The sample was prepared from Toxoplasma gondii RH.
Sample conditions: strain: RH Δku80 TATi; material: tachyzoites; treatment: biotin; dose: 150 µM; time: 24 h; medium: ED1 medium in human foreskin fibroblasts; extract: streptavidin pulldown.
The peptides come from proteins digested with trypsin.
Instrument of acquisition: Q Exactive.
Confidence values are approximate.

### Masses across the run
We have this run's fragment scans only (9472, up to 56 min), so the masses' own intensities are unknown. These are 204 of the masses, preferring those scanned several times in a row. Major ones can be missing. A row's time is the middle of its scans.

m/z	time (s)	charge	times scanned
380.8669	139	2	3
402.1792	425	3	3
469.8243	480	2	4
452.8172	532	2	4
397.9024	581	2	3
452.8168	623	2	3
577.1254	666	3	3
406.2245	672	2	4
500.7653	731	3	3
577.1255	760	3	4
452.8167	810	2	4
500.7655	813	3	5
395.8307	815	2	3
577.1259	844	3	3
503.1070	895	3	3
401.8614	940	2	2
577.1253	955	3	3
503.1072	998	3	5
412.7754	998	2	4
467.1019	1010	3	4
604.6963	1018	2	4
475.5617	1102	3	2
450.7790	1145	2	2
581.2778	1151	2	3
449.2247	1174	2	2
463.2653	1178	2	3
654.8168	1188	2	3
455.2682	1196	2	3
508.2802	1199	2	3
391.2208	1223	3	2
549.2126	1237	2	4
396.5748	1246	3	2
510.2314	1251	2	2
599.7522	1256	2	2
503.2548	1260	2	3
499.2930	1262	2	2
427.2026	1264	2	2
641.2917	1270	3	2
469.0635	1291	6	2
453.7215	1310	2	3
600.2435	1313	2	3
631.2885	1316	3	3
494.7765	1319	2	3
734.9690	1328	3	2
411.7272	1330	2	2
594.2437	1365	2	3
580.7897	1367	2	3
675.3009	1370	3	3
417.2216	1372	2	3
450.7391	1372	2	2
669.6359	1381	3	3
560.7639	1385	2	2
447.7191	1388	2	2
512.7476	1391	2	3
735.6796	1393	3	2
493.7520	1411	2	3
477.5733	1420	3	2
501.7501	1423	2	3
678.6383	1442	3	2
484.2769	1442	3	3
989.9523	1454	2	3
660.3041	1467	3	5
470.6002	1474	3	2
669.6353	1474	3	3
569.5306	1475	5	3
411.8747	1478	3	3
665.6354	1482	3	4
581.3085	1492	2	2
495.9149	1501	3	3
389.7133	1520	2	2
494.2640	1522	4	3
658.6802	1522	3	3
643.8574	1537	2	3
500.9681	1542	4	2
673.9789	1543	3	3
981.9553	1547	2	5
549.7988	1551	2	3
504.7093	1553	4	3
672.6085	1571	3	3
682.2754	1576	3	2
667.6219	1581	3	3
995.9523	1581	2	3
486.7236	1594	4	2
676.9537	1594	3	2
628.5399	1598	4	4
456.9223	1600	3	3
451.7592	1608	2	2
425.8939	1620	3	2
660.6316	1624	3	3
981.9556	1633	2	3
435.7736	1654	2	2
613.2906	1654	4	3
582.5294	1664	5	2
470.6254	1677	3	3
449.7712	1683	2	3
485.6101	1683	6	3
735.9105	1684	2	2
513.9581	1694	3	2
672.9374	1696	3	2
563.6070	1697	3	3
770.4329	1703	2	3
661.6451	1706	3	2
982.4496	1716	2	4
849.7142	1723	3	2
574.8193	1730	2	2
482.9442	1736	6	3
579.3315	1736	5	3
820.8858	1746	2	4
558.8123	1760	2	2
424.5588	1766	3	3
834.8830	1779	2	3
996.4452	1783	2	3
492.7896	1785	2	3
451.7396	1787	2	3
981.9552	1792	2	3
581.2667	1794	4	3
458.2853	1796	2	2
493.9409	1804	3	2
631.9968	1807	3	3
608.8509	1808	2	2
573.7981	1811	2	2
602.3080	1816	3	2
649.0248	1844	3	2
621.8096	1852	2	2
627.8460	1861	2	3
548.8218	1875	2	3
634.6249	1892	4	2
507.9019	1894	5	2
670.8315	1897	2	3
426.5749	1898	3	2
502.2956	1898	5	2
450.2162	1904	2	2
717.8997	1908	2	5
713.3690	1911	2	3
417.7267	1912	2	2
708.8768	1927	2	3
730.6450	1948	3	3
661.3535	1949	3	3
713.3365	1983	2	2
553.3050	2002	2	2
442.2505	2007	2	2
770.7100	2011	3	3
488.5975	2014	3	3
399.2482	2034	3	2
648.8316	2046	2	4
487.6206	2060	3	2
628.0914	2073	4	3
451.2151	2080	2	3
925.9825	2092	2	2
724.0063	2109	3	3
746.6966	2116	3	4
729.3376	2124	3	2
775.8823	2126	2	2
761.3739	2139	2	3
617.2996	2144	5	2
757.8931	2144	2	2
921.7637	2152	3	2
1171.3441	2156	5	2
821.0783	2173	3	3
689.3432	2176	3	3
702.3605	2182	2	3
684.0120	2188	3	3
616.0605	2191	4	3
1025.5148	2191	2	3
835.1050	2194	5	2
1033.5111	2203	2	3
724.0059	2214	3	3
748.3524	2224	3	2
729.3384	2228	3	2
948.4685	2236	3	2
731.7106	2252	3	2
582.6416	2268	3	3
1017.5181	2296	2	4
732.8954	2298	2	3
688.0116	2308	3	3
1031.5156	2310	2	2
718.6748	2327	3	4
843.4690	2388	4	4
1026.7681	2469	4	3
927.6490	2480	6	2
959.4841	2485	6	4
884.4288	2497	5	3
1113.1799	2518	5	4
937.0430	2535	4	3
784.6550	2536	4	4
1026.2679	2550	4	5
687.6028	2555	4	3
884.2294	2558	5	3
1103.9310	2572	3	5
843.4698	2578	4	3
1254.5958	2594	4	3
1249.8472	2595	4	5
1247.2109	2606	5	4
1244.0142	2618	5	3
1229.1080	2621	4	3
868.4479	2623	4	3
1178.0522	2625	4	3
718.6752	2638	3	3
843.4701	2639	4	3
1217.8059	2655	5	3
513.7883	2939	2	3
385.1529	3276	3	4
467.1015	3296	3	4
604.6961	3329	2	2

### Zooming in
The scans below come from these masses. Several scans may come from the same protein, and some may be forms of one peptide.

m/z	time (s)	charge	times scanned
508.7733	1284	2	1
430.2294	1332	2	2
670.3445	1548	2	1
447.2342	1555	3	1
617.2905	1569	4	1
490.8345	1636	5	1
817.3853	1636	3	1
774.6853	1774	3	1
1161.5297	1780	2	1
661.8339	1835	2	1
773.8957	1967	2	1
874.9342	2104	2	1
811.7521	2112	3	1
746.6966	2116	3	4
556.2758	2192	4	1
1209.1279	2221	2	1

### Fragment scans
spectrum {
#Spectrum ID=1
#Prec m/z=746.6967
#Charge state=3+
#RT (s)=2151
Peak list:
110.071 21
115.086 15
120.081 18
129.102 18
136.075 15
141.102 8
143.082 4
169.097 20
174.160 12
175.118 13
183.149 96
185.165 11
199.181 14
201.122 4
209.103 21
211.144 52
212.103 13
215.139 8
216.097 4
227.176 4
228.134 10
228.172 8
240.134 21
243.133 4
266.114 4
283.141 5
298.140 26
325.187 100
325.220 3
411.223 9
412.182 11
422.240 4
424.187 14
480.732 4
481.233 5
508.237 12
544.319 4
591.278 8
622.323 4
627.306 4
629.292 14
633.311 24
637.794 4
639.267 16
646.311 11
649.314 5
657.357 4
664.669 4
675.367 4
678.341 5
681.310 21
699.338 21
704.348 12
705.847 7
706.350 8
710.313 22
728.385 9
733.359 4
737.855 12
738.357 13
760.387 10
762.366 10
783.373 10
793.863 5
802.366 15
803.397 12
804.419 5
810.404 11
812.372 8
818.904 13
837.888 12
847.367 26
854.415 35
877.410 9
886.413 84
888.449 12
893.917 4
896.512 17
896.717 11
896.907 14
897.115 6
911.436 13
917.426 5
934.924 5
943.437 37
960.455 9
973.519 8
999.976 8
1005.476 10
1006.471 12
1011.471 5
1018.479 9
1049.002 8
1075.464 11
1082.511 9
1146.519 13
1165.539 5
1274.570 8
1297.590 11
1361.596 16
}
Labelled peaks: 110.071 = immonium H, 115.086 = a2, 143.082 = b2, 175.118 = y1, 240.134 = b3, 283.141 = int(NPA), 298.140 = int(PAE), 325.187 = int(PIN), 411.223 = int(PAEL), 412.182 = int(NPAE), 422.240 = int(PINP), 424.187 = y6^2, 480.732 = y7^2, 481.233 = y7^2 iso1, 508.237 = y3, 637.794 = y10^2, 639.267 = y4, 646.311 = y5-CH4SO, 681.310 = y11^2, 699.338 = y18^3, 705.847 = y12-CH4SO^2, 706.350 = y12-CH4SO^2 iso1, 710.313 = y5, 737.855 = y12^2, 738.357 = y12^2 iso1, 783.373 = y6-CH4SO, 793.863 = y13-NH3^2, 802.366 = y13^2, 837.888 = y14^2, 847.367 = y6, 854.415 = y15-CH4SO^2, 877.410 = y15-H2O^2, 886.413 = y15^2, 911.436 = y16-CH4SO^2, 934.924 = y16-NH3^2, 943.437 = y16^2, 960.455 = y7, 999.976 = y17^2, 1075.464 = y8, 1082.511 = y9-CH4SO, 1146.519 = y9, 1274.570 = y10, 1361.596 = y11
Putative IDs:
1) AAPINPAELSQADIHAMWM[Oxidation]R (0.90)
2) AAPINPAELSQADIHAM[Oxidation]WMR (0.05)
Too few site-determining ions to place the modification firmly.
Protein: Alveolin domain containing intermediate filament IMC1 (BN1205_024030, A0A0F7V263)

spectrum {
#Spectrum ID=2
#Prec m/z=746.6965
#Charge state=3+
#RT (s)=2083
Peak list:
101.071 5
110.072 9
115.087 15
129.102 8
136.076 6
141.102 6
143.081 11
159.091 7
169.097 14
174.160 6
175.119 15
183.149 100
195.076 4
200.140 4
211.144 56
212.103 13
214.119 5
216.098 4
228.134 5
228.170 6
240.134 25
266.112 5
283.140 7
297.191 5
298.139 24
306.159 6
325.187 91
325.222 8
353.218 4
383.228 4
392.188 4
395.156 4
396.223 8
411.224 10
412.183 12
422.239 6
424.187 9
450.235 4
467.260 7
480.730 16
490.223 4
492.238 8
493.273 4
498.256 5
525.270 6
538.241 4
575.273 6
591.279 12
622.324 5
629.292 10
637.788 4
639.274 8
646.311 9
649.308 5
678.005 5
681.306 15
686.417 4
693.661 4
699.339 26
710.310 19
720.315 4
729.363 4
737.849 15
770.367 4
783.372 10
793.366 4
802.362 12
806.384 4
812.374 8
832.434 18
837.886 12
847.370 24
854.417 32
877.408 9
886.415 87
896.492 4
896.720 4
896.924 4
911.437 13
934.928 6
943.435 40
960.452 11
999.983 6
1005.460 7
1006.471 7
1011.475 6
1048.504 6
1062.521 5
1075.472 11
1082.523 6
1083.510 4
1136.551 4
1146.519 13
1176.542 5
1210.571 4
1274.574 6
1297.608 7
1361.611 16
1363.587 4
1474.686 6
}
The same precursor as scan 1. A modification may sit on another residue here, which would move the fragments between the two sites. Recurring here: that scan's y11^2, y12^2, y13^2, y14^2, y15^2, y16^2, y17^2 and y18^3.
Labelled peaks: 101.071 = immonium Q, 110.072 = immonium H, 115.087 = a2, 141.102 = int(AP-CO), 143.081 = b2, 159.091 = immonium W, 169.097 = int(AP), 175.119 = y1, 183.149 = int(PI-CO), 200.140 = int(IN-CO), 211.144 = int(PI), 212.103 = int(NP), 216.098 = int(SQ), 228.134 = int(IN), 240.134 = b3, 283.140 = int(NPA), 298.139 = int(PAE), 306.159 = y2, 325.187 = int(PIN), 325.222 = a4, 353.218 = b4, 392.188 = y6-CH4SO^2, 396.223 = int(APIN), 411.224 = int(PAEL), 412.183 = int(NPAE), 422.239 = int(PINP), 424.187 = y6^2, 450.235 = b5-NH3, 467.260 = b5, 480.730 = y7^2, 492.238 = y3, 493.273 = int(PINPA), 498.256 = int(PAELS), 538.241 = y8^2, 575.273 = y4-CH4SO, 637.788 = y10^2, 639.274 = y4, 646.311 = y5-CH4SO, 649.308 = y11-CH4SO^2, 681.306 = y11^2, 699.339 = y18^3, 710.310 = y5, 737.849 = y12^2, 770.367 = y13-CH4SO^2, 783.372 = y6-CH4SO, 793.366 = y13-H2O^2, 802.362 = y13^2, 837.886 = y14^2, 847.370 = y6, 854.417 = y15-CH4SO^2, 877.408 = y15-H2O^2, 886.415 = y15^2, 911.437 = y16-CH4SO^2, 934.928 = y16-NH3^2, 943.435 = y16^2, 960.452 = y7, 999.983 = y17^2, 1011.475 = y8-CH4SO, 1048.504 = y18^2, 1075.472 = y8, 1082.523 = y9-CH4SO, 1146.519 = y9, 1210.571 = y10-CH4SO, 1274.574 = y10, 1297.608 = y11-CH4SO, 1361.611 = y11, 1474.686 = y12
Putative IDs:
1) AAPINPAELSQADIHAM[Oxidation]WMR (0.98)
Protein: Alveolin domain containing intermediate filament IMC1 (BN1205_024030, A0A0F7V263)

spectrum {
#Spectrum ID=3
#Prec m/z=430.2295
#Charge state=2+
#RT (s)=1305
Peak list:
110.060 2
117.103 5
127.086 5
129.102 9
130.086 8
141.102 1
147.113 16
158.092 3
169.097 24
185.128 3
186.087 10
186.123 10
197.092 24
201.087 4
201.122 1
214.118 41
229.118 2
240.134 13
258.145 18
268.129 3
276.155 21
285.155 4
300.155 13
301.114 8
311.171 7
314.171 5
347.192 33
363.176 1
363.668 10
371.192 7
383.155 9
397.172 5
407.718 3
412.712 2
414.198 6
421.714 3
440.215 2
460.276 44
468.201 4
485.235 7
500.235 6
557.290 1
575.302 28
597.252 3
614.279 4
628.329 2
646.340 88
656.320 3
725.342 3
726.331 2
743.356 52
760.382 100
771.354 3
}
Labelled peaks: 129.102 = y1-H2O, 130.086 = y1-NH3, 147.113 = y1, 158.092 = int(NA-CO), 185.128 = int(LA), 186.087 = int(NA), 186.123 = a2, 197.092 = b2-NH3, 201.087 = int(AE), 201.122 = int(DL-CO), 214.118 = b2, 229.118 = int(DL), 258.145 = y2-H2O, 268.129 = b3-NH3, 276.155 = y2, 285.155 = b3, 300.155 = int(ADL), 301.114 = int(NAD), 314.171 = int(LAE), 347.192 = y3, 371.192 = int(ADLA), 383.155 = b4-NH3, 414.198 = int(NADL), 421.714 = parent-NH3^2, 460.276 = y4, 557.290 = y5-H2O, 575.302 = y5, 628.329 = y6-H2O, 646.340 = y6, 743.356 = y7-NH3, 760.382 = y7
Putative IDs:
1) VNADLAEK (0.99)
Protein: Alveolin domain containing intermediate filament IMC1 (BN1205_024030, A0A0F7V263)

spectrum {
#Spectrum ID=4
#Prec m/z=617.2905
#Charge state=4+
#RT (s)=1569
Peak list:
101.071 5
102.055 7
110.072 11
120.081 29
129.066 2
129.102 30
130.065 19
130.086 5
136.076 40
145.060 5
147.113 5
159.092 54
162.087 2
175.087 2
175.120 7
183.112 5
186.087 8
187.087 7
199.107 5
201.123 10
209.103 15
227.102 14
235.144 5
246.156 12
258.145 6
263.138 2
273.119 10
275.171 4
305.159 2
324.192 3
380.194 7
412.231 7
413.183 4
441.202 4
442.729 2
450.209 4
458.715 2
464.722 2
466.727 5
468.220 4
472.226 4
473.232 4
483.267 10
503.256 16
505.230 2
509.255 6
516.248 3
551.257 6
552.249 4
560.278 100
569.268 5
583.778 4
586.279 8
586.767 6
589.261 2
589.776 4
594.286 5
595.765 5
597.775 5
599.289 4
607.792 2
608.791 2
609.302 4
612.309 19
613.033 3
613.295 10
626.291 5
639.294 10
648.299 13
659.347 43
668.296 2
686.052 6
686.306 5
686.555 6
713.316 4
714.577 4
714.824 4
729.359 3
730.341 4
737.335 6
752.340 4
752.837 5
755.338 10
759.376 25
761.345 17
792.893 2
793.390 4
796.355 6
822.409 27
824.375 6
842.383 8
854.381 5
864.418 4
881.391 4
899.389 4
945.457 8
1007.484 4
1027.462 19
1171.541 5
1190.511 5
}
Labelled peaks: 101.071 = immonium Q, 102.055 = immonium E, 110.072 = immonium H, 120.081 = immonium F, 129.102 = y1-H2O, 130.086 = y1-NH3, 136.076 = immonium Y, 147.113 = y1, 159.092 = b3^2, 199.107 = b2-NH3, 258.145 = y2-NH3, 275.171 = y2, 380.194 = y6^2, 412.231 = y3, 413.183 = int(PEW), 442.729 = b8^2, 464.722 = y7-NH3^2, 473.232 = y7^2, 483.267 = y4, 516.248 = b9^2, 586.279 = y9^2, 589.261 = b10-NH3^2, 597.775 = b10^2, 612.309 = y5, 613.033 = parent-NH3^4, 639.294 = b11-H2O^2, 648.299 = b11^2, 752.340 = b13-H2O^2, 752.837 = b13-NH3^2, 759.376 = y6, 761.345 = b13^2, 854.381 = b14^2, 945.457 = y7, 1171.541 = y9
Putative IDs:
1) KSTVTTHEM[Oxidation]YTPEWFEAHQK (0.99)
Protein: Alveolin domain containing intermediate filament IMC1 (BN1205_024030, A0A0F7V263)

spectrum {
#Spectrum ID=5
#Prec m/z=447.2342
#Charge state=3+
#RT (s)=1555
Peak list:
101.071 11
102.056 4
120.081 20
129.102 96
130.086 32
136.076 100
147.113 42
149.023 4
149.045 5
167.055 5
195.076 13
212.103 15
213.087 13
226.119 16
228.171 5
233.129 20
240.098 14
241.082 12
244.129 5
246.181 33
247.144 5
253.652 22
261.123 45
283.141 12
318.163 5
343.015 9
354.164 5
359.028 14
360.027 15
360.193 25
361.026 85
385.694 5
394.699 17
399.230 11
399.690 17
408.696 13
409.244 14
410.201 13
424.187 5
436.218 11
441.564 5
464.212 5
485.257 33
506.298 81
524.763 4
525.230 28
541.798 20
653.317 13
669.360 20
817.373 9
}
Labelled peaks: 101.071 = a1, 102.056 = immonium E, 129.102 = y1-H2O, 130.086 = y1-NH3, 136.076 = immonium Y, 147.113 = y1, 228.171 = y2-H2O, 233.129 = int(YP-CO), 240.098 = b2-H2O, 241.082 = b2-NH3, 244.129 = int(DK), 246.181 = y2, 253.652 = y4^2, 261.123 = int(YP), 354.164 = b3-NH3, 360.193 = int(PYV), 399.230 = y6^2, 408.696 = b7-H2O^2, 409.244 = y3, 410.201 = b4-H2O, 424.187 = int(YPY), 464.212 = int(GDKY), 485.257 = y8^2, 506.298 = y4, 525.230 = b5-H2O, 541.798 = y9^2, 669.360 = y5, 817.373 = b7-NH3
Putative IDs:
1) QELGDKYPYVK (0.99)
Protein: Alveolin domain containing intermediate filament IMC1 (BN1205_024030, A0A0F7V263)

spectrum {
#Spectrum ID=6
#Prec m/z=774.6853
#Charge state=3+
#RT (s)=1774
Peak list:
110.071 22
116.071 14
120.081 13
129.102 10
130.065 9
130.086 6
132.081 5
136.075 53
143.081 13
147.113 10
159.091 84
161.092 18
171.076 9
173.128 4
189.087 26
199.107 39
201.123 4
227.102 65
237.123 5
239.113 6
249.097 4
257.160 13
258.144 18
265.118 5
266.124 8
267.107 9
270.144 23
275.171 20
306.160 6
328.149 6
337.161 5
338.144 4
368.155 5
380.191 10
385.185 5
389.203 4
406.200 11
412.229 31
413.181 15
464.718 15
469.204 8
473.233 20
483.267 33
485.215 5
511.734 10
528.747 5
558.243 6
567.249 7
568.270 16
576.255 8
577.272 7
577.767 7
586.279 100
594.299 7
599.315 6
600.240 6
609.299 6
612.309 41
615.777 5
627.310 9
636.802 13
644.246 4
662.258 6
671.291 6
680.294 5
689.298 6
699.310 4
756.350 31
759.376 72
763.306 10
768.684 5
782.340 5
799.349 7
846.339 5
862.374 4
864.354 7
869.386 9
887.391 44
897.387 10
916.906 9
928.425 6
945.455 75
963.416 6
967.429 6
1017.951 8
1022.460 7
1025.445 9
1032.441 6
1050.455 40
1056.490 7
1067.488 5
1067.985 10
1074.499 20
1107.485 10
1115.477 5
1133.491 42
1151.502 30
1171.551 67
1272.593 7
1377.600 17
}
Against scan 4, this peptide measures about 144.10 Da lighter. Recurring here: that scan's y4, y5, y6, y6^2, y7, y7^2, y9 and y9^2. Shifted by that mass, divided by the ion's charge: scan 4's b11^2 to 576.255 (b10^2 here), b13^2 to 689.298 (b12^2 here), b14^2 to 782.340 (b13^2 here).
Labelled peaks: 110.071 = immonium H, 120.081 = immonium F, 129.102 = y1-H2O, 130.086 = y1-NH3, 136.075 = immonium Y, 147.113 = y1, 159.091 = immonium W, 161.092 = a2, 171.076 = b2-H2O, 173.128 = int(TV-CO), 189.087 = b2, 199.107 = int(TP), 201.123 = int(TV), 227.102 = int(PE), 237.123 = int(YT-CO), 239.113 = int(TH), 249.097 = int(HE-H2O), 257.160 = y2-H2O, 258.144 = y2-NH3, 265.118 = int(YT), 266.124 = int(HQ), 267.107 = int(HE), 270.144 = b3-H2O, 275.171 = y2, 328.149 = int(TPE), 337.161 = int(AHQ), 338.144 = int(EAH), 368.155 = int(THE), 380.191 = y6^2, 389.203 = b4, 412.229 = y3, 413.181 = int(PEW), 464.718 = y7-NH3^2, 469.204 = int(TTHE), 473.233 = y7^2, 483.267 = y4, 485.215 = int(FEAH), 528.747 = y8-H2O^2, 567.249 = b10-H2O^2, 576.255 = b10^2, 577.272 = y9-H2O^2, 577.767 = y9-NH3^2, 586.279 = y9^2, 594.299 = y5-H2O, 599.315 = a6, 609.299 = b6-H2O, 612.309 = y5, 615.777 = b11-H2O^2, 627.310 = b6, 636.802 = y10^2, 680.294 = b12-H2O^2, 689.298 = b12^2, 756.350 = b7, 759.376 = y6, 768.684 = parent-H2O^3, 782.340 = b13^2, 869.386 = b8-H2O, 887.391 = b8, 916.906 = y14^2, 928.425 = y7-NH3, 945.455 = y7, 967.429 = y15^2, 1017.951 = y16^2, 1022.460 = a9, 1032.441 = b9-H2O, 1050.455 = b9, 1056.490 = y8-H2O, 1067.488 = y17^2, 1067.985 = y17^2 iso1, 1074.499 = y8, 1133.491 = b10-H2O, 1151.502 = b10, 1171.551 = y9, 1272.593 = y10, 1377.600 = b12
Putative IDs:
1) STVTTHEMYTPEWFEAHQK (0.99)
Protein: Alveolin domain containing intermediate filament IMC1 (BN1205_024030, A0A0F7V263)

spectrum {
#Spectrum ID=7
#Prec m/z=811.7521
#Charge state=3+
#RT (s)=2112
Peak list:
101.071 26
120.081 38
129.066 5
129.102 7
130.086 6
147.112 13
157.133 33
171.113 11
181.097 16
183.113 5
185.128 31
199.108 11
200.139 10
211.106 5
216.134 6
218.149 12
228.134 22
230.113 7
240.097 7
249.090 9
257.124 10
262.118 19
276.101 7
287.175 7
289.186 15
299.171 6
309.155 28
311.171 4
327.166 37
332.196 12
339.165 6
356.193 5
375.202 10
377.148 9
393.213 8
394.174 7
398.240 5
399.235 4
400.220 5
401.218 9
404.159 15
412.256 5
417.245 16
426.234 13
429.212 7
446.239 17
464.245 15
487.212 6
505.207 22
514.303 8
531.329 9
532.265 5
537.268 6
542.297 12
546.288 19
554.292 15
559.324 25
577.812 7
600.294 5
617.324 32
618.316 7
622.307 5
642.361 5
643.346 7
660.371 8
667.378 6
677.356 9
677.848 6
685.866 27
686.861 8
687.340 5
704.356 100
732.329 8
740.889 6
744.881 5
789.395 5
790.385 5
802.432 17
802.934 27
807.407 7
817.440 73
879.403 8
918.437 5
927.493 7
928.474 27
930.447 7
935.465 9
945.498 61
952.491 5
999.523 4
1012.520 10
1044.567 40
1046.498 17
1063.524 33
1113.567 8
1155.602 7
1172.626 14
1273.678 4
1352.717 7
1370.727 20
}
Labelled peaks: 101.071 = immonium Q, 120.081 = immonium F, 129.102 = y1-H2O, 130.086 = y1-NH3, 147.112 = y1, 157.133 = a2, 171.113 = int(PT-CO), 181.097 = int(PT-H2O), 185.128 = b2, 199.108 = int(PT), 200.139 = y2-H2O, 218.149 = y2, 228.134 = int(NL), 230.113 = int(TQ), 249.090 = int(TM[Oxidation]), 257.124 = int(QQ), 262.118 = int(FN), 276.101 = int(M[Oxidation]Q), 289.186 = y3, 309.155 = int(QPT-H2O), 327.166 = int(QPT), 332.196 = b3, 356.193 = int(QVQ), 375.202 = int(LFN), 377.148 = int(TM[Oxidation]Q), 399.235 = y4-H2O, 400.220 = y4-NH3, 404.159 = int(M[Oxidation]QQ), 417.245 = y4, 426.234 = int(PTQV), 429.212 = b4-NH3, 446.239 = b4, 464.245 = y9-H2O^2, 505.207 = int(TM[Oxidation]QQ), 531.329 = a5, 542.297 = b5-NH3, 546.288 = y5, 554.292 = int(PTQVQ), 559.324 = b5, 577.812 = y11-H2O^2, 600.294 = y6-NH3, 617.324 = y6, 642.361 = b6-H2O, 643.346 = b6-NH3, 660.371 = b6, 667.378 = int(PTQVQL), 677.356 = y13-NH3^2, 685.866 = y13^2, 704.356 = y7, 740.889 = y14-H2O^2, 789.395 = b7-H2O, 790.385 = b7-NH3, 807.407 = b7, 817.440 = y8, 918.437 = b8-NH3, 927.493 = y9-H2O, 928.474 = y9-NH3, 935.465 = b8, 945.498 = y9, 999.523 = b9-CH4SO, 1044.567 = y10, 1046.498 = b9-NH3, 1063.524 = b9, 1155.602 = y11-NH3, 1172.626 = y11, 1273.678 = y12, 1352.717 = y13-H2O, 1370.727 = y13
Putative IDs:
1) ALFNLTM[Oxidation]QQPTQVQLSAEQAAK (0.99)
Protein: Alveolin domain containing intermediate filament IMC1 (BN1205_024030, A0A0F7V263)

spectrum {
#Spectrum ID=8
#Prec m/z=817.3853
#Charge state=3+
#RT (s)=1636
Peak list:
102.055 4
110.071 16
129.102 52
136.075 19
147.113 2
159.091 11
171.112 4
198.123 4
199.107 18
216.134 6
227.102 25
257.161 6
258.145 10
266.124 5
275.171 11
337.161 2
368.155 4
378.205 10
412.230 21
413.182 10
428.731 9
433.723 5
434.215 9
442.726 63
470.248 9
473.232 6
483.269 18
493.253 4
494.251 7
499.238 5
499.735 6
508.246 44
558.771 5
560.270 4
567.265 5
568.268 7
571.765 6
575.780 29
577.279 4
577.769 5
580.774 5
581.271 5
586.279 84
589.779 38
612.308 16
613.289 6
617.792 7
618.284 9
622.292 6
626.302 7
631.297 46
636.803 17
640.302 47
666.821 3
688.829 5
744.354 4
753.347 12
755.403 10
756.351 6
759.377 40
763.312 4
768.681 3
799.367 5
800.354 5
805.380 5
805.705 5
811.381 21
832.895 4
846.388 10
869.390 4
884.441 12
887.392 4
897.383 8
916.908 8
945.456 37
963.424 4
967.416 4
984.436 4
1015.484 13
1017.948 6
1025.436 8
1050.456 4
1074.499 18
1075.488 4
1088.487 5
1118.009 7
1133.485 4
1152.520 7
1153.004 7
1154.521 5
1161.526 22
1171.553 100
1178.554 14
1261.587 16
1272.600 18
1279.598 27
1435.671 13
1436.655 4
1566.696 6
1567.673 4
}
Against scan 4, this peptide measures about 16.00 Da lighter. The peaks in common include that scan's y3, y4, y5, y6, y7, y7^2, y9 and y9^2. Moved by the same mass, divided by the ion's charge: that scan's b9^2 to 508.246, b10^2 to 589.779, b11^2 to 640.302, b13^2 to 753.347, b14^2 to 846.388.
Labelled peaks: 102.055 = immonium E, 110.071 = immonium H, 129.102 = y1-H2O, 136.075 = immonium Y, 147.113 = y1, 159.091 = immonium W, 198.123 = b2-H2O, 199.107 = b2-NH3, 216.134 = b2, 227.102 = int(PE), 257.161 = y2-H2O, 258.145 = y2-NH3, 266.124 = int(HQ), 275.171 = y2, 337.161 = int(AHQ), 368.155 = int(THE), 378.205 = b7^2, 412.230 = y3, 413.182 = int(PEW), 433.723 = b8-H2O^2, 434.215 = b8-NH3^2, 442.726 = b8^2, 473.232 = y7^2, 483.269 = y4, 499.238 = b9-H2O^2, 499.735 = b9-NH3^2, 508.246 = b9^2, 577.279 = y9-H2O^2, 577.769 = y9-NH3^2, 580.774 = b10-H2O^2, 581.271 = b10-NH3^2, 586.279 = y9^2, 589.779 = b10^2, 612.308 = y5, 631.297 = b11-H2O^2, 636.803 = y10^2, 640.302 = b11^2, 688.829 = b12^2, 753.347 = b13^2, 755.403 = b7, 759.377 = y6, 811.381 = parent-H2O^3, 846.388 = b14^2, 884.441 = b8, 916.908 = y14^2, 945.456 = y7, 984.436 = b16^2, 1015.484 = b9, 1017.948 = y16^2, 1074.499 = y8, 1088.487 = b18^2, 1118.009 = y18^2, 1152.520 = b19^2, 1153.004 = y19-NH3^2, 1154.521 = y9-NH3, 1161.526 = y19^2, 1171.553 = y9, 1178.554 = b10, 1261.587 = b11-H2O, 1272.600 = y10, 1279.598 = b11, 1435.671 = y11, 1566.696 = y12
Putative IDs:
1) KSTVTTHEMYTPEWFEAHQK (0.99)
Protein: Alveolin domain containing intermediate filament IMC1 (BN1205_024030, A0A0F7V263)

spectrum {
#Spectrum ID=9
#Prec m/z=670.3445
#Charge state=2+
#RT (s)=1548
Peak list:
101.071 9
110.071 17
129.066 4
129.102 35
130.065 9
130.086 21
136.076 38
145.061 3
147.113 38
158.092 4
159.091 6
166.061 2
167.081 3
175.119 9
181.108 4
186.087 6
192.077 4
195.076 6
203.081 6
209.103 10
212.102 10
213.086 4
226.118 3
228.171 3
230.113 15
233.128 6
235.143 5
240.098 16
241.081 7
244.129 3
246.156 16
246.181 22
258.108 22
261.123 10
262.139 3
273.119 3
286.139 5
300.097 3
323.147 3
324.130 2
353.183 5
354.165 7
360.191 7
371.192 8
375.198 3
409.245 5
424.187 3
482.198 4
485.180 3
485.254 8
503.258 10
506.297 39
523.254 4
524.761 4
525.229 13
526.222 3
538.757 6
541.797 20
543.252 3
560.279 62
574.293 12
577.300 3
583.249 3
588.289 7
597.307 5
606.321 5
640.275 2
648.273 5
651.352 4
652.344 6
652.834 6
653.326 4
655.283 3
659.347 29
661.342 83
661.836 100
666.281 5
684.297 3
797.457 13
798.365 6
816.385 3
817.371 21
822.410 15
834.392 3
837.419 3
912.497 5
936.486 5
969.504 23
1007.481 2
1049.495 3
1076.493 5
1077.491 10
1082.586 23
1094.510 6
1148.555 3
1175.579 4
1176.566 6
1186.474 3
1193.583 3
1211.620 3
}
The same neutral mass as scan 5, in a different charge state and at about the same time. Recurring here: that scan's y1, y2, y3, y4, y8^2 and y9^2.
Labelled peaks: 101.071 = a1, 129.102 = y1-H2O, 130.086 = y1-NH3, 136.076 = immonium Y, 147.113 = y1, 228.171 = y2-H2O, 230.113 = a2, 233.128 = int(YP-CO), 240.098 = b2-H2O, 241.081 = b2-NH3, 244.129 = int(DK), 246.181 = y2, 258.108 = b2, 261.123 = int(YP), 286.139 = int(LGD), 353.183 = b3-H2O, 354.165 = b3-NH3, 360.191 = int(PYV), 371.192 = b3, 409.245 = y3, 424.187 = int(YPY), 485.254 = y8^2, 506.297 = y4, 523.254 = int(YPYV), 525.229 = b5-H2O, 538.757 = b9-H2O^2, 541.797 = y9^2, 588.289 = b10-H2O^2, 606.321 = y10^2, 653.326 = b6-H2O, 661.342 = parent-H2O^2, 661.836 = parent-NH3^2, 797.457 = y6, 816.385 = b7-H2O, 817.371 = b7-NH3, 834.392 = b7, 969.504 = y8, 1077.491 = b9-NH3, 1082.586 = y9, 1094.510 = b9, 1175.579 = b10-H2O, 1176.566 = b10-NH3, 1193.583 = b10, 1211.620 = y10
Putative IDs:
1) QELGDKYPYVK (0.99)
Protein: Alveolin domain containing intermediate filament IMC1 (BN1205_024030, A0A0F7V263)

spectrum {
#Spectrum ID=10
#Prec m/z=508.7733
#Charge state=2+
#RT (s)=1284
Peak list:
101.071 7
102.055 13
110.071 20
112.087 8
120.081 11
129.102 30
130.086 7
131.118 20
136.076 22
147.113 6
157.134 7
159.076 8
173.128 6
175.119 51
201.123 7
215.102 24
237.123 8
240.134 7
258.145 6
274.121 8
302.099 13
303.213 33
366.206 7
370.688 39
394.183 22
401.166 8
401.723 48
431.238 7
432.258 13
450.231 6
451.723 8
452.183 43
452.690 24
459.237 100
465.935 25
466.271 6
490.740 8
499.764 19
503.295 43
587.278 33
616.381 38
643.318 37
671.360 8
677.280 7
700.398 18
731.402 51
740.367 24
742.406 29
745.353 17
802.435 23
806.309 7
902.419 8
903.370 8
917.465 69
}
Labelled peaks: 102.055 = immonium E, 112.087 = immonium R-NH3, 175.119 = y1, 215.102 = b2, 258.145 = a3, 302.099 = int(N[Deamidated]AD), 303.213 = y2, 366.206 = y6^2, 401.166 = b4, 401.723 = y7^2, 432.258 = y3, 450.231 = y8-H2O^2, 459.237 = y8^2, 499.764 = parent-H2O^2, 503.295 = y4, 616.381 = y5, 731.402 = y6, 802.435 = y7, 917.465 = y8
Putative IDs:
1) VN[Deamidated]ADLAEKR (0.99)
Protein: Alveolin domain containing intermediate filament IMC1 (BN1205_024030, A0A0F7V263)

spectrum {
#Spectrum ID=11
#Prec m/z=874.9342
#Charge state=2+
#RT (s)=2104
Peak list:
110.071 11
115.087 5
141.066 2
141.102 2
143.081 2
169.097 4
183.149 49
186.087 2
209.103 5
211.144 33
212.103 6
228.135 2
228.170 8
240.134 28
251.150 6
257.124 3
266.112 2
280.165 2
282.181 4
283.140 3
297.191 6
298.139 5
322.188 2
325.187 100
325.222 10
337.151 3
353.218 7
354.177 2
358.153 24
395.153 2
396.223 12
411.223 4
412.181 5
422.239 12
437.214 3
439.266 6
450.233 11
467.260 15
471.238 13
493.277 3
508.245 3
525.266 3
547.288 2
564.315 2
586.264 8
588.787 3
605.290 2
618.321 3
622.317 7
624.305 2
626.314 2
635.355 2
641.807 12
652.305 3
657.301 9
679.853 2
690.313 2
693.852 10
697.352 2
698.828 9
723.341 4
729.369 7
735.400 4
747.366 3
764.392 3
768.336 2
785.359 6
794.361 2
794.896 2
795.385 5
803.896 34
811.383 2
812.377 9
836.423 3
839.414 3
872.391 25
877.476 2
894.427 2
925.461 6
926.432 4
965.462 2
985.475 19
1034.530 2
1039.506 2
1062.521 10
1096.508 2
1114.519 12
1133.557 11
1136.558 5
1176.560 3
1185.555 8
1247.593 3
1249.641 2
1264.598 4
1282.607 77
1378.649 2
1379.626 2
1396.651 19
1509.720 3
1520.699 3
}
Against scan 2, this peptide measures about 489.21 Da lighter. Recurring here: that scan's b2, b3, b4 and b5. Shifted by that mass: that scan's y6 to 358.153 (y3 here), y7 to 471.238 (y4 here), y8 to 586.264 (y5 here), y9 to 657.301 (y6 here), y10 to 785.359 (y7 here).
Labelled peaks: 110.071 = immonium H, 115.087 = a2, 141.102 = int(AP-CO), 143.081 = b2, 169.097 = int(AP), 183.149 = int(PI-CO), 209.103 = int(HA), 211.144 = int(PI), 212.103 = int(NP), 228.135 = int(IN), 240.134 = b3, 251.150 = int(IH), 282.181 = int(API), 283.140 = int(NPA), 298.139 = int(PAE), 322.188 = int(IHA), 325.187 = int(PIN), 325.222 = a4, 353.218 = b4, 358.153 = y3, 396.223 = int(APIN), 411.223 = int(PAEL), 412.181 = int(NPAE), 422.239 = int(PINP), 437.214 = int(ADIH), 439.266 = a5, 450.233 = b5-NH3, 467.260 = b5, 471.238 = y4, 493.277 = int(PINPA), 547.288 = b6-NH3, 564.315 = b6, 586.264 = y5, 618.321 = b7-NH3, 622.317 = int(PINPAE), 626.314 = int(PAELSQ), 635.355 = b7, 641.807 = y12^2, 657.301 = y6, 690.313 = y13-NH3^2, 698.828 = y13^2, 747.366 = b8-NH3, 764.392 = b8, 768.336 = y7-NH3, 785.359 = y7, 794.896 = y15-H2O^2, 795.385 = y15-NH3^2, 803.896 = y15^2, 839.414 = y16^2, 872.391 = y8, 877.476 = b9, 985.475 = y9, 1096.508 = y10-H2O, 1114.519 = y10, 1185.555 = y11, 1264.598 = y12-H2O, 1282.607 = y12, 1378.649 = y13-H2O, 1379.626 = y13-NH3, 1396.651 = y13, 1509.720 = y14
Putative IDs:
1) AAPINPAELSQADIHAM (0.99)
Protein: Alveolin domain containing intermediate filament IMC1 (BN1205_024030, A0A0F7V263)

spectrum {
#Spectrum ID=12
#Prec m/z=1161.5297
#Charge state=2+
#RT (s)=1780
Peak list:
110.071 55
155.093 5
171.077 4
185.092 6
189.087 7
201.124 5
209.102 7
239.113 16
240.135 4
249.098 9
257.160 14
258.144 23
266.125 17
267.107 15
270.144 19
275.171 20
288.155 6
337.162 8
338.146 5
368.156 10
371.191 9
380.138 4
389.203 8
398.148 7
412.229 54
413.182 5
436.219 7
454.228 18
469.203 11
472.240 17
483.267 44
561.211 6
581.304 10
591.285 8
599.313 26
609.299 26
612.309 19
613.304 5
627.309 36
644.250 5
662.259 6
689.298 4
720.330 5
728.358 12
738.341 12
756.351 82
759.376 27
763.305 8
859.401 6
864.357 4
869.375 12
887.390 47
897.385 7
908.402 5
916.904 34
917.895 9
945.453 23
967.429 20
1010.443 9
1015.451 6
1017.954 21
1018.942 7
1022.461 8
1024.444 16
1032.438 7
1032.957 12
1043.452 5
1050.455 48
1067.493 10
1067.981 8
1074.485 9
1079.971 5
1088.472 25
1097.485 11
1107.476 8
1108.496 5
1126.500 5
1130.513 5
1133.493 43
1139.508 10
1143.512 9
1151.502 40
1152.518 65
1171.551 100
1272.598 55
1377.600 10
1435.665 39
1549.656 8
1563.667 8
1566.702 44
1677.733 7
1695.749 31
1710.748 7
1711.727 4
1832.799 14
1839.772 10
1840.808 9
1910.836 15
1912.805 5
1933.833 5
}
The same neutral mass as scan 6, at another charge and at about the same time. The peaks in common include scan 6's y6, y7, y9, y10, y14^2, y15^2, y16^2 and y17^2.
Labelled peaks: 110.071 = immonium H, 171.077 = b2-H2O, 189.087 = b2, 201.124 = int(TV), 209.102 = int(AH), 239.113 = int(TH), 249.098 = int(HE-H2O), 257.160 = y2-H2O, 258.144 = y2-NH3, 266.125 = int(HQ), 267.107 = int(HE), 270.144 = b3-H2O, 275.171 = y2, 288.155 = b3, 337.162 = int(AHQ), 338.146 = int(EAH), 368.156 = int(THE), 371.191 = b4-H2O, 380.138 = int(HEM-H2O), 389.203 = b4, 398.148 = int(HEM), 412.229 = y3, 413.182 = int(PEW), 469.203 = int(TTHE), 472.240 = b5-H2O, 483.267 = y4, 561.211 = int(HEMY), 599.313 = a6, 609.299 = b6-H2O, 612.309 = y5, 627.309 = b6, 689.298 = b12^2, 728.358 = a7, 738.341 = b7-H2O, 756.351 = b7, 759.376 = y6, 859.401 = a8, 869.375 = b8-H2O, 887.390 = b8, 916.904 = y14^2, 945.453 = y7, 967.429 = y15^2, 1017.954 = y16^2, 1022.461 = a9, 1024.444 = b17^2, 1032.438 = b9-H2O, 1050.455 = b9, 1067.493 = y17^2, 1088.472 = b18^2, 1133.493 = b10-H2O, 1151.502 = b10, 1152.518 = parent-H2O^2, 1171.551 = y9, 1272.598 = y10, 1377.600 = b12, 1435.665 = y11, 1563.667 = b13, 1566.702 = y12, 1677.733 = y13-H2O, 1695.749 = y13, 1710.748 = b14, 1832.799 = y14, 1839.772 = b15, 1910.836 = b16, 1933.833 = y15
Putative IDs:
1) STVTTHEMYTPEWFEAHQK (0.99)
Protein: Alveolin domain containing intermediate filament IMC1 (BN1205_024030, A0A0F7V263)

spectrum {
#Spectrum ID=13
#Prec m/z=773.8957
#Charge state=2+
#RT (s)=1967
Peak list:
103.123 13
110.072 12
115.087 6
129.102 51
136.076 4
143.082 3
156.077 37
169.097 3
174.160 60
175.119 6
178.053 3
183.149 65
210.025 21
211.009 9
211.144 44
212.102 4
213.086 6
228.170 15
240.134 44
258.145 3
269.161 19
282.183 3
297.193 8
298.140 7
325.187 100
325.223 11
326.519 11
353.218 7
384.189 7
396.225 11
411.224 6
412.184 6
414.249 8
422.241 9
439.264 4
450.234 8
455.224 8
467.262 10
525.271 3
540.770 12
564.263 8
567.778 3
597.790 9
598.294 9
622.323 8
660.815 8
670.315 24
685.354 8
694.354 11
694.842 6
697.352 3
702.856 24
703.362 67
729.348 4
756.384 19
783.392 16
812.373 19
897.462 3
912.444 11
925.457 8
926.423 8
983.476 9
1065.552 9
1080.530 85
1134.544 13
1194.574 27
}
Against scan 11, this peptide measures about 202.08 Da lighter. Recurring here: scan 11's b2, b3, b4 and b5. Shifted by that mass: scan 11's y3 to 156.077 (y1 here), y4 to 269.161 (y2 here), y5 to 384.189 (y3 here), y6 to 455.224 (y4 here), y8 to 670.315 (y6 here).
Labelled peaks: 110.072 = immonium H, 115.087 = a2, 143.082 = b2, 156.077 = y1, 240.134 = b3, 269.161 = y2, 282.183 = int(API), 298.140 = int(PAE), 325.187 = int(PIN), 325.223 = a4, 353.218 = b4, 384.189 = y3, 396.225 = int(APIN), 411.224 = int(PAEL), 412.184 = int(NPAE), 422.241 = int(PINP), 439.264 = a5, 450.234 = b5-NH3, 455.224 = y4, 467.262 = b5, 540.770 = y10^2, 597.790 = y11^2, 598.294 = y11^2 iso1, 622.323 = int(PINPAE), 670.315 = y6, 702.856 = y13^2, 783.392 = y7, 912.444 = y8, 983.476 = y9, 1080.530 = y10, 1194.574 = y11
Putative IDs:
1) AAPINPAELSQADIH (0.99)
Protein: Alveolin domain containing intermediate filament IMC1 (BN1205_024030, A0A0F7V263)

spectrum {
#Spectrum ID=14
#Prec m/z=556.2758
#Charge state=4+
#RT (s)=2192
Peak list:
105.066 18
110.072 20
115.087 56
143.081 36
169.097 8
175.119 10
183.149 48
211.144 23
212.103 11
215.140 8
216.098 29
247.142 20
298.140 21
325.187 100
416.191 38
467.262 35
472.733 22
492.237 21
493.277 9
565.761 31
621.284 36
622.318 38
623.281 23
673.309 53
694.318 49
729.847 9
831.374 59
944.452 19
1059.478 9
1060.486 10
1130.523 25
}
Relative to scan 2, the neutral mass is about 15.99 Da lighter. Shared peaks include scan 2's b2, b5, y1 and y3. Moved by the same mass, divided by the ion's charge: that scan's y4 to 623.281, y5 to 694.318, y6 to 831.374, y6^2 to 416.191, y7 to 944.452.
Labelled peaks: 110.072 = immonium H, 115.087 = a2, 143.081 = b2, 169.097 = int(AP), 175.119 = y1, 183.149 = int(PI-CO), 211.144 = int(PI), 212.103 = int(NP), 216.098 = int(SQ), 298.140 = int(PAE), 325.187 = int(PIN), 416.191 = y6^2, 467.262 = b5, 472.733 = y7^2, 492.237 = y3, 493.277 = int(PINPA), 565.761 = y9^2, 621.284 = y10-NH3^2, 622.318 = int(PINPAE), 623.281 = y4, 673.309 = y11^2, 694.318 = y5, 729.847 = y12^2, 831.374 = y6, 944.452 = y7, 1059.478 = y8, 1060.486 = y8 iso1, 1130.523 = y9
Putative IDs:
1) AAPINPAELSQADIHAMWMR (0.99)
Protein: Alveolin domain containing intermediate filament IMC1 (BN1205_024030, A0A0F7V263)

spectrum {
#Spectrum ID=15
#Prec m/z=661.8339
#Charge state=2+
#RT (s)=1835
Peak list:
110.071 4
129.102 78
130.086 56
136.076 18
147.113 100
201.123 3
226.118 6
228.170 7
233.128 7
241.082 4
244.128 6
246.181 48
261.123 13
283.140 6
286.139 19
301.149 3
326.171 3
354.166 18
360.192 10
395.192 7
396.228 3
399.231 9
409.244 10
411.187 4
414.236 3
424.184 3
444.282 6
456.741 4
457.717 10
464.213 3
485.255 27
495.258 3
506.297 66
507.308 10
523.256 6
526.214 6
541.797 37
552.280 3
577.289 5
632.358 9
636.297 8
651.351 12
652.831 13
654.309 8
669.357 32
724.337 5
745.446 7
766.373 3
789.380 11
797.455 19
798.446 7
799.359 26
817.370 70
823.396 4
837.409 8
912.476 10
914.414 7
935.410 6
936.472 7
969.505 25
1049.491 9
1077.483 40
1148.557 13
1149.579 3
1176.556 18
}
Against scan 9, this peptide measures about 17.02 Da lighter. Shared peaks include scan 9's y1, y2, y3, y4, y6, y8, y8^2 and y9^2. Shifted by that mass: scan 9's b2 to 241.082, b3 to 354.166, b7 to 817.370, b9 to 1077.483, b10 to 1176.556.
Labelled peaks: 129.102 = y1-H2O, 130.086 = y1-NH3, 136.076 = immonium Y, 147.113 = y1, 228.170 = y2-H2O, 233.128 = int(YP-CO), 241.082 = b2, 244.128 = int(DK), 246.181 = y2, 261.123 = int(YP), 286.139 = int(LGD), 301.149 = int(GDK), 326.171 = a3, 354.166 = b3, 360.192 = int(PYV), 399.231 = y6^2, 409.244 = y3, 411.187 = b4, 414.236 = int(LGDK), 424.184 = int(YPY), 456.741 = y7^2, 457.717 = b8^2, 464.213 = int(GDKY), 485.255 = y8^2, 506.297 = y4, 523.256 = int(YPYV), 526.214 = b5, 541.797 = y9^2, 552.280 = int(KYPY), 636.297 = b6-H2O, 652.831 = parent-H2O^2, 654.309 = b6, 669.357 = y5, 789.380 = a7, 797.455 = y6, 799.359 = b7-H2O, 817.370 = b7, 912.476 = y7, 969.505 = y8, 1049.491 = a9, 1077.483 = b9, 1148.557 = a10, 1176.556 = b10
Putative IDs:
1) [Gln->pyro-Glu]-QELGDKYPYVK (0.99)
Protein: Alveolin domain containing intermediate filament IMC1 (BN1205_024030, A0A0F7V263)

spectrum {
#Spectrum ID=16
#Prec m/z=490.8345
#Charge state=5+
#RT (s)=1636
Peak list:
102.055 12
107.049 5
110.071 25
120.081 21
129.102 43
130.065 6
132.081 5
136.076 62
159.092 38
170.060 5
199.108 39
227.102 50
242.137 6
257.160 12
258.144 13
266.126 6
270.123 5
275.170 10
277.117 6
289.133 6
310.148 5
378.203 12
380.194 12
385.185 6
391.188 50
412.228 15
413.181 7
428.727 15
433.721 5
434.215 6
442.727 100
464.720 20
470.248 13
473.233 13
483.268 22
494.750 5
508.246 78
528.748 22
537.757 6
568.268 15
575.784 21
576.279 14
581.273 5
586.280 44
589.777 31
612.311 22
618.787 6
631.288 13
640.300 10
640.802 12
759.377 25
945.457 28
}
Same neutral mass as scan 8, at another charge and at about the same time. Shared peaks include that scan's y2, y3, y4, y5, y6, y7, y7^2 and y9^2.
Labelled peaks: 102.055 = immonium E, 110.071 = immonium H, 120.081 = immonium F, 129.102 = y1-H2O, 136.076 = immonium Y, 159.092 = b3^2, 199.108 = b2-NH3, 227.102 = int(PE), 242.137 = y4^2, 257.160 = y2-H2O, 258.144 = y2-NH3, 266.126 = int(HQ), 275.170 = y2, 277.117 = int(FE), 378.203 = b7^2, 380.194 = y6^2, 391.188 = y9^3, 412.228 = y3, 413.181 = int(PEW), 433.721 = b8-H2O^2, 434.215 = b8-NH3^2, 442.727 = b8^2, 464.720 = y7-NH3^2, 473.233 = y7^2, 483.268 = y4, 508.246 = b9^2, 528.748 = y8-H2O^2, 537.757 = y8^2, 581.273 = b10-NH3^2, 586.280 = y9^2, 589.777 = b10^2, 612.311 = y5, 631.288 = b11-H2O^2, 640.300 = b11^2, 640.802 = b11^2 iso1, 759.377 = y6, 945.457 = y7
Putative IDs:
1) KSTVTTHEMYTPEWFEAHQK (0.99)
Protein: Alveolin domain containing intermediate filament IMC1 (BN1205_024030, A0A0F7V263)

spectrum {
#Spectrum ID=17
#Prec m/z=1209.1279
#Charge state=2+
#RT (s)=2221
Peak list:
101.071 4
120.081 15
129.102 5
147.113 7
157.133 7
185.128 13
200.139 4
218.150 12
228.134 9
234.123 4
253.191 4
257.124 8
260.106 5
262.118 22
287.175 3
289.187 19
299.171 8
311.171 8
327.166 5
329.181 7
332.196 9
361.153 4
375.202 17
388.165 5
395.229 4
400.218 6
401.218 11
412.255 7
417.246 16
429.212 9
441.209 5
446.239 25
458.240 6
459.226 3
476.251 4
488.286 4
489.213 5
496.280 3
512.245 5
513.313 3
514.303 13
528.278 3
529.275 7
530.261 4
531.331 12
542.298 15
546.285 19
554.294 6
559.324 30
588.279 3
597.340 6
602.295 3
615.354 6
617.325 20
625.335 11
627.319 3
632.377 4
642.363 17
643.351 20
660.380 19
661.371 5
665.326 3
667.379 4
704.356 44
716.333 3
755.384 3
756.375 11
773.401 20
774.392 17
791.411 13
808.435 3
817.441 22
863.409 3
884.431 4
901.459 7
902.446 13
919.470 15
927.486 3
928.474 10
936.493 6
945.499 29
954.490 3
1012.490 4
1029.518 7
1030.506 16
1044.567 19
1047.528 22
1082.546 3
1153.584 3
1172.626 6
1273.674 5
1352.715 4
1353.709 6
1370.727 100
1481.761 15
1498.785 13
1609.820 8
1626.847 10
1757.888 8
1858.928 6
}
Compared with scan 7, the neutral mass is about 15.99 Da lighter. Recurring here: that scan's y6, y7, y8, y9, y10, y11, y12 and y13. Shifted by that mass: scan 7's b7 to 791.411, b8 to 919.470, b9 to 1047.528.
Labelled peaks: 101.071 = immonium Q, 120.081 = immonium F, 129.102 = y1-H2O, 147.113 = y1, 157.133 = a2, 185.128 = b2, 200.139 = y2-H2O, 218.150 = y2, 228.134 = int(NL), 234.123 = int(FN-CO), 257.124 = int(QQ), 260.106 = int(MQ), 262.118 = int(FN), 289.187 = y3, 311.171 = int(NLT-H2O), 327.166 = int(QPT), 329.181 = int(NLT), 332.196 = b3, 361.153 = int(TMQ), 375.202 = int(LFN), 388.165 = int(MQQ), 400.218 = y4-NH3, 417.246 = y4, 429.212 = b4-NH3, 446.239 = b4, 476.251 = int(FNLT), 488.286 = int(LFNL), 489.213 = int(TMQQ), 528.278 = y5-H2O, 531.331 = a5, 542.298 = b5-NH3, 546.285 = y5, 554.294 = int(PTQVQ), 559.324 = b5, 617.325 = y6, 642.363 = b6-H2O, 667.379 = int(PTQVQL), 704.356 = y7, 773.401 = b7-H2O, 774.392 = b7-NH3, 791.411 = b7, 817.441 = y8, 901.459 = b8-H2O, 902.446 = b8-NH3, 919.470 = b8, 927.486 = y9-H2O, 928.474 = y9-NH3, 945.499 = y9, 1029.518 = b9-H2O, 1030.506 = b9-NH3, 1044.567 = y10, 1047.528 = b9, 1172.626 = y11, 1273.674 = y12, 1352.715 = y13-H2O, 1353.709 = y13-NH3, 1370.727 = y13, 1481.761 = y14-NH3, 1498.785 = y14, 1609.820 = y15-NH3, 1626.847 = y15, 1757.888 = y16, 1858.928 = y17
Putative IDs:
1) ALFNLTMQQPTQVQLSAEQAAK (0.99)
Protein: Alveolin domain containing intermediate filament IMC1 (BN1205_024030, A0A0F7V263)

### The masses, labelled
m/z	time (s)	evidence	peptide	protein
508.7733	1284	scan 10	VN[Deamidated]ADLAEKR	Alveolin domain containing intermediate filament IMC1 (A0A0F7V263)
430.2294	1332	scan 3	VNADLAEK	Alveolin domain containing intermediate filament IMC1 (A0A0F7V263)
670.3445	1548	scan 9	QELGDKYPYVK	Alveolin domain containing intermediate filament IMC1 (A0A0F7V263)
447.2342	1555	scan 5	QELGDKYPYVK	Alveolin domain containing intermediate filament IMC1 (A0A0F7V263)
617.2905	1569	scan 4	KSTVTTHEM[Oxidation]YTPEWFEAHQK	Alveolin domain containing intermediate filament IMC1 (A0A0F7V263)
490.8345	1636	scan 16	KSTVTTHEMYTPEWFEAHQK	Alveolin domain containing intermediate filament IMC1 (A0A0F7V263)
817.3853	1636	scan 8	KSTVTTHEMYTPEWFEAHQK	Alveolin domain containing intermediate filament IMC1 (A0A0F7V263)
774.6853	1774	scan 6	STVTTHEMYTPEWFEAHQK	Alveolin domain containing intermediate filament IMC1 (A0A0F7V263)
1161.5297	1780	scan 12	STVTTHEMYTPEWFEAHQK	Alveolin domain containing intermediate filament IMC1 (A0A0F7V263)
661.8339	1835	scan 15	[Gln->pyro-Glu]-QELGDKYPYVK	Alveolin domain containing intermediate filament IMC1 (A0A0F7V263)
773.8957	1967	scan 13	AAPINPAELSQADIH	Alveolin domain containing intermediate filament IMC1 (A0A0F7V263)
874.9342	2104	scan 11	AAPINPAELSQADIHAM	Alveolin domain containing intermediate filament IMC1 (A0A0F7V263)
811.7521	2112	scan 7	ALFNLTM[Oxidation]QQPTQVQLSAEQAAK	Alveolin domain containing intermediate filament IMC1 (A0A0F7V263)
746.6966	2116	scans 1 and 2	AAPINPAELSQADIHAM[Oxidation]WMR	Alveolin domain containing intermediate filament IMC1 (A0A0F7V263)
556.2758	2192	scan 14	AAPINPAELSQADIHAMWMR	Alveolin domain containing intermediate filament IMC1 (A0A0F7V263)
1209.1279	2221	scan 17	ALFNLTMQQPTQVQLSAEQAAK	Alveolin domain containing intermediate filament IMC1 (A0A0F7V263)

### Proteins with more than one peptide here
- Scans 1, 2, 3, 4, 5, 6, 7, 8, 9, 10, 11, 12, 13, 14, 15, 16 and 17: 9 peptides of Alveolin domain containing intermediate filament IMC1 (BN1205_024030, A0A0F7V263). These scans cover residues 420-448, 450-460 and 516-557 of its 609 residues.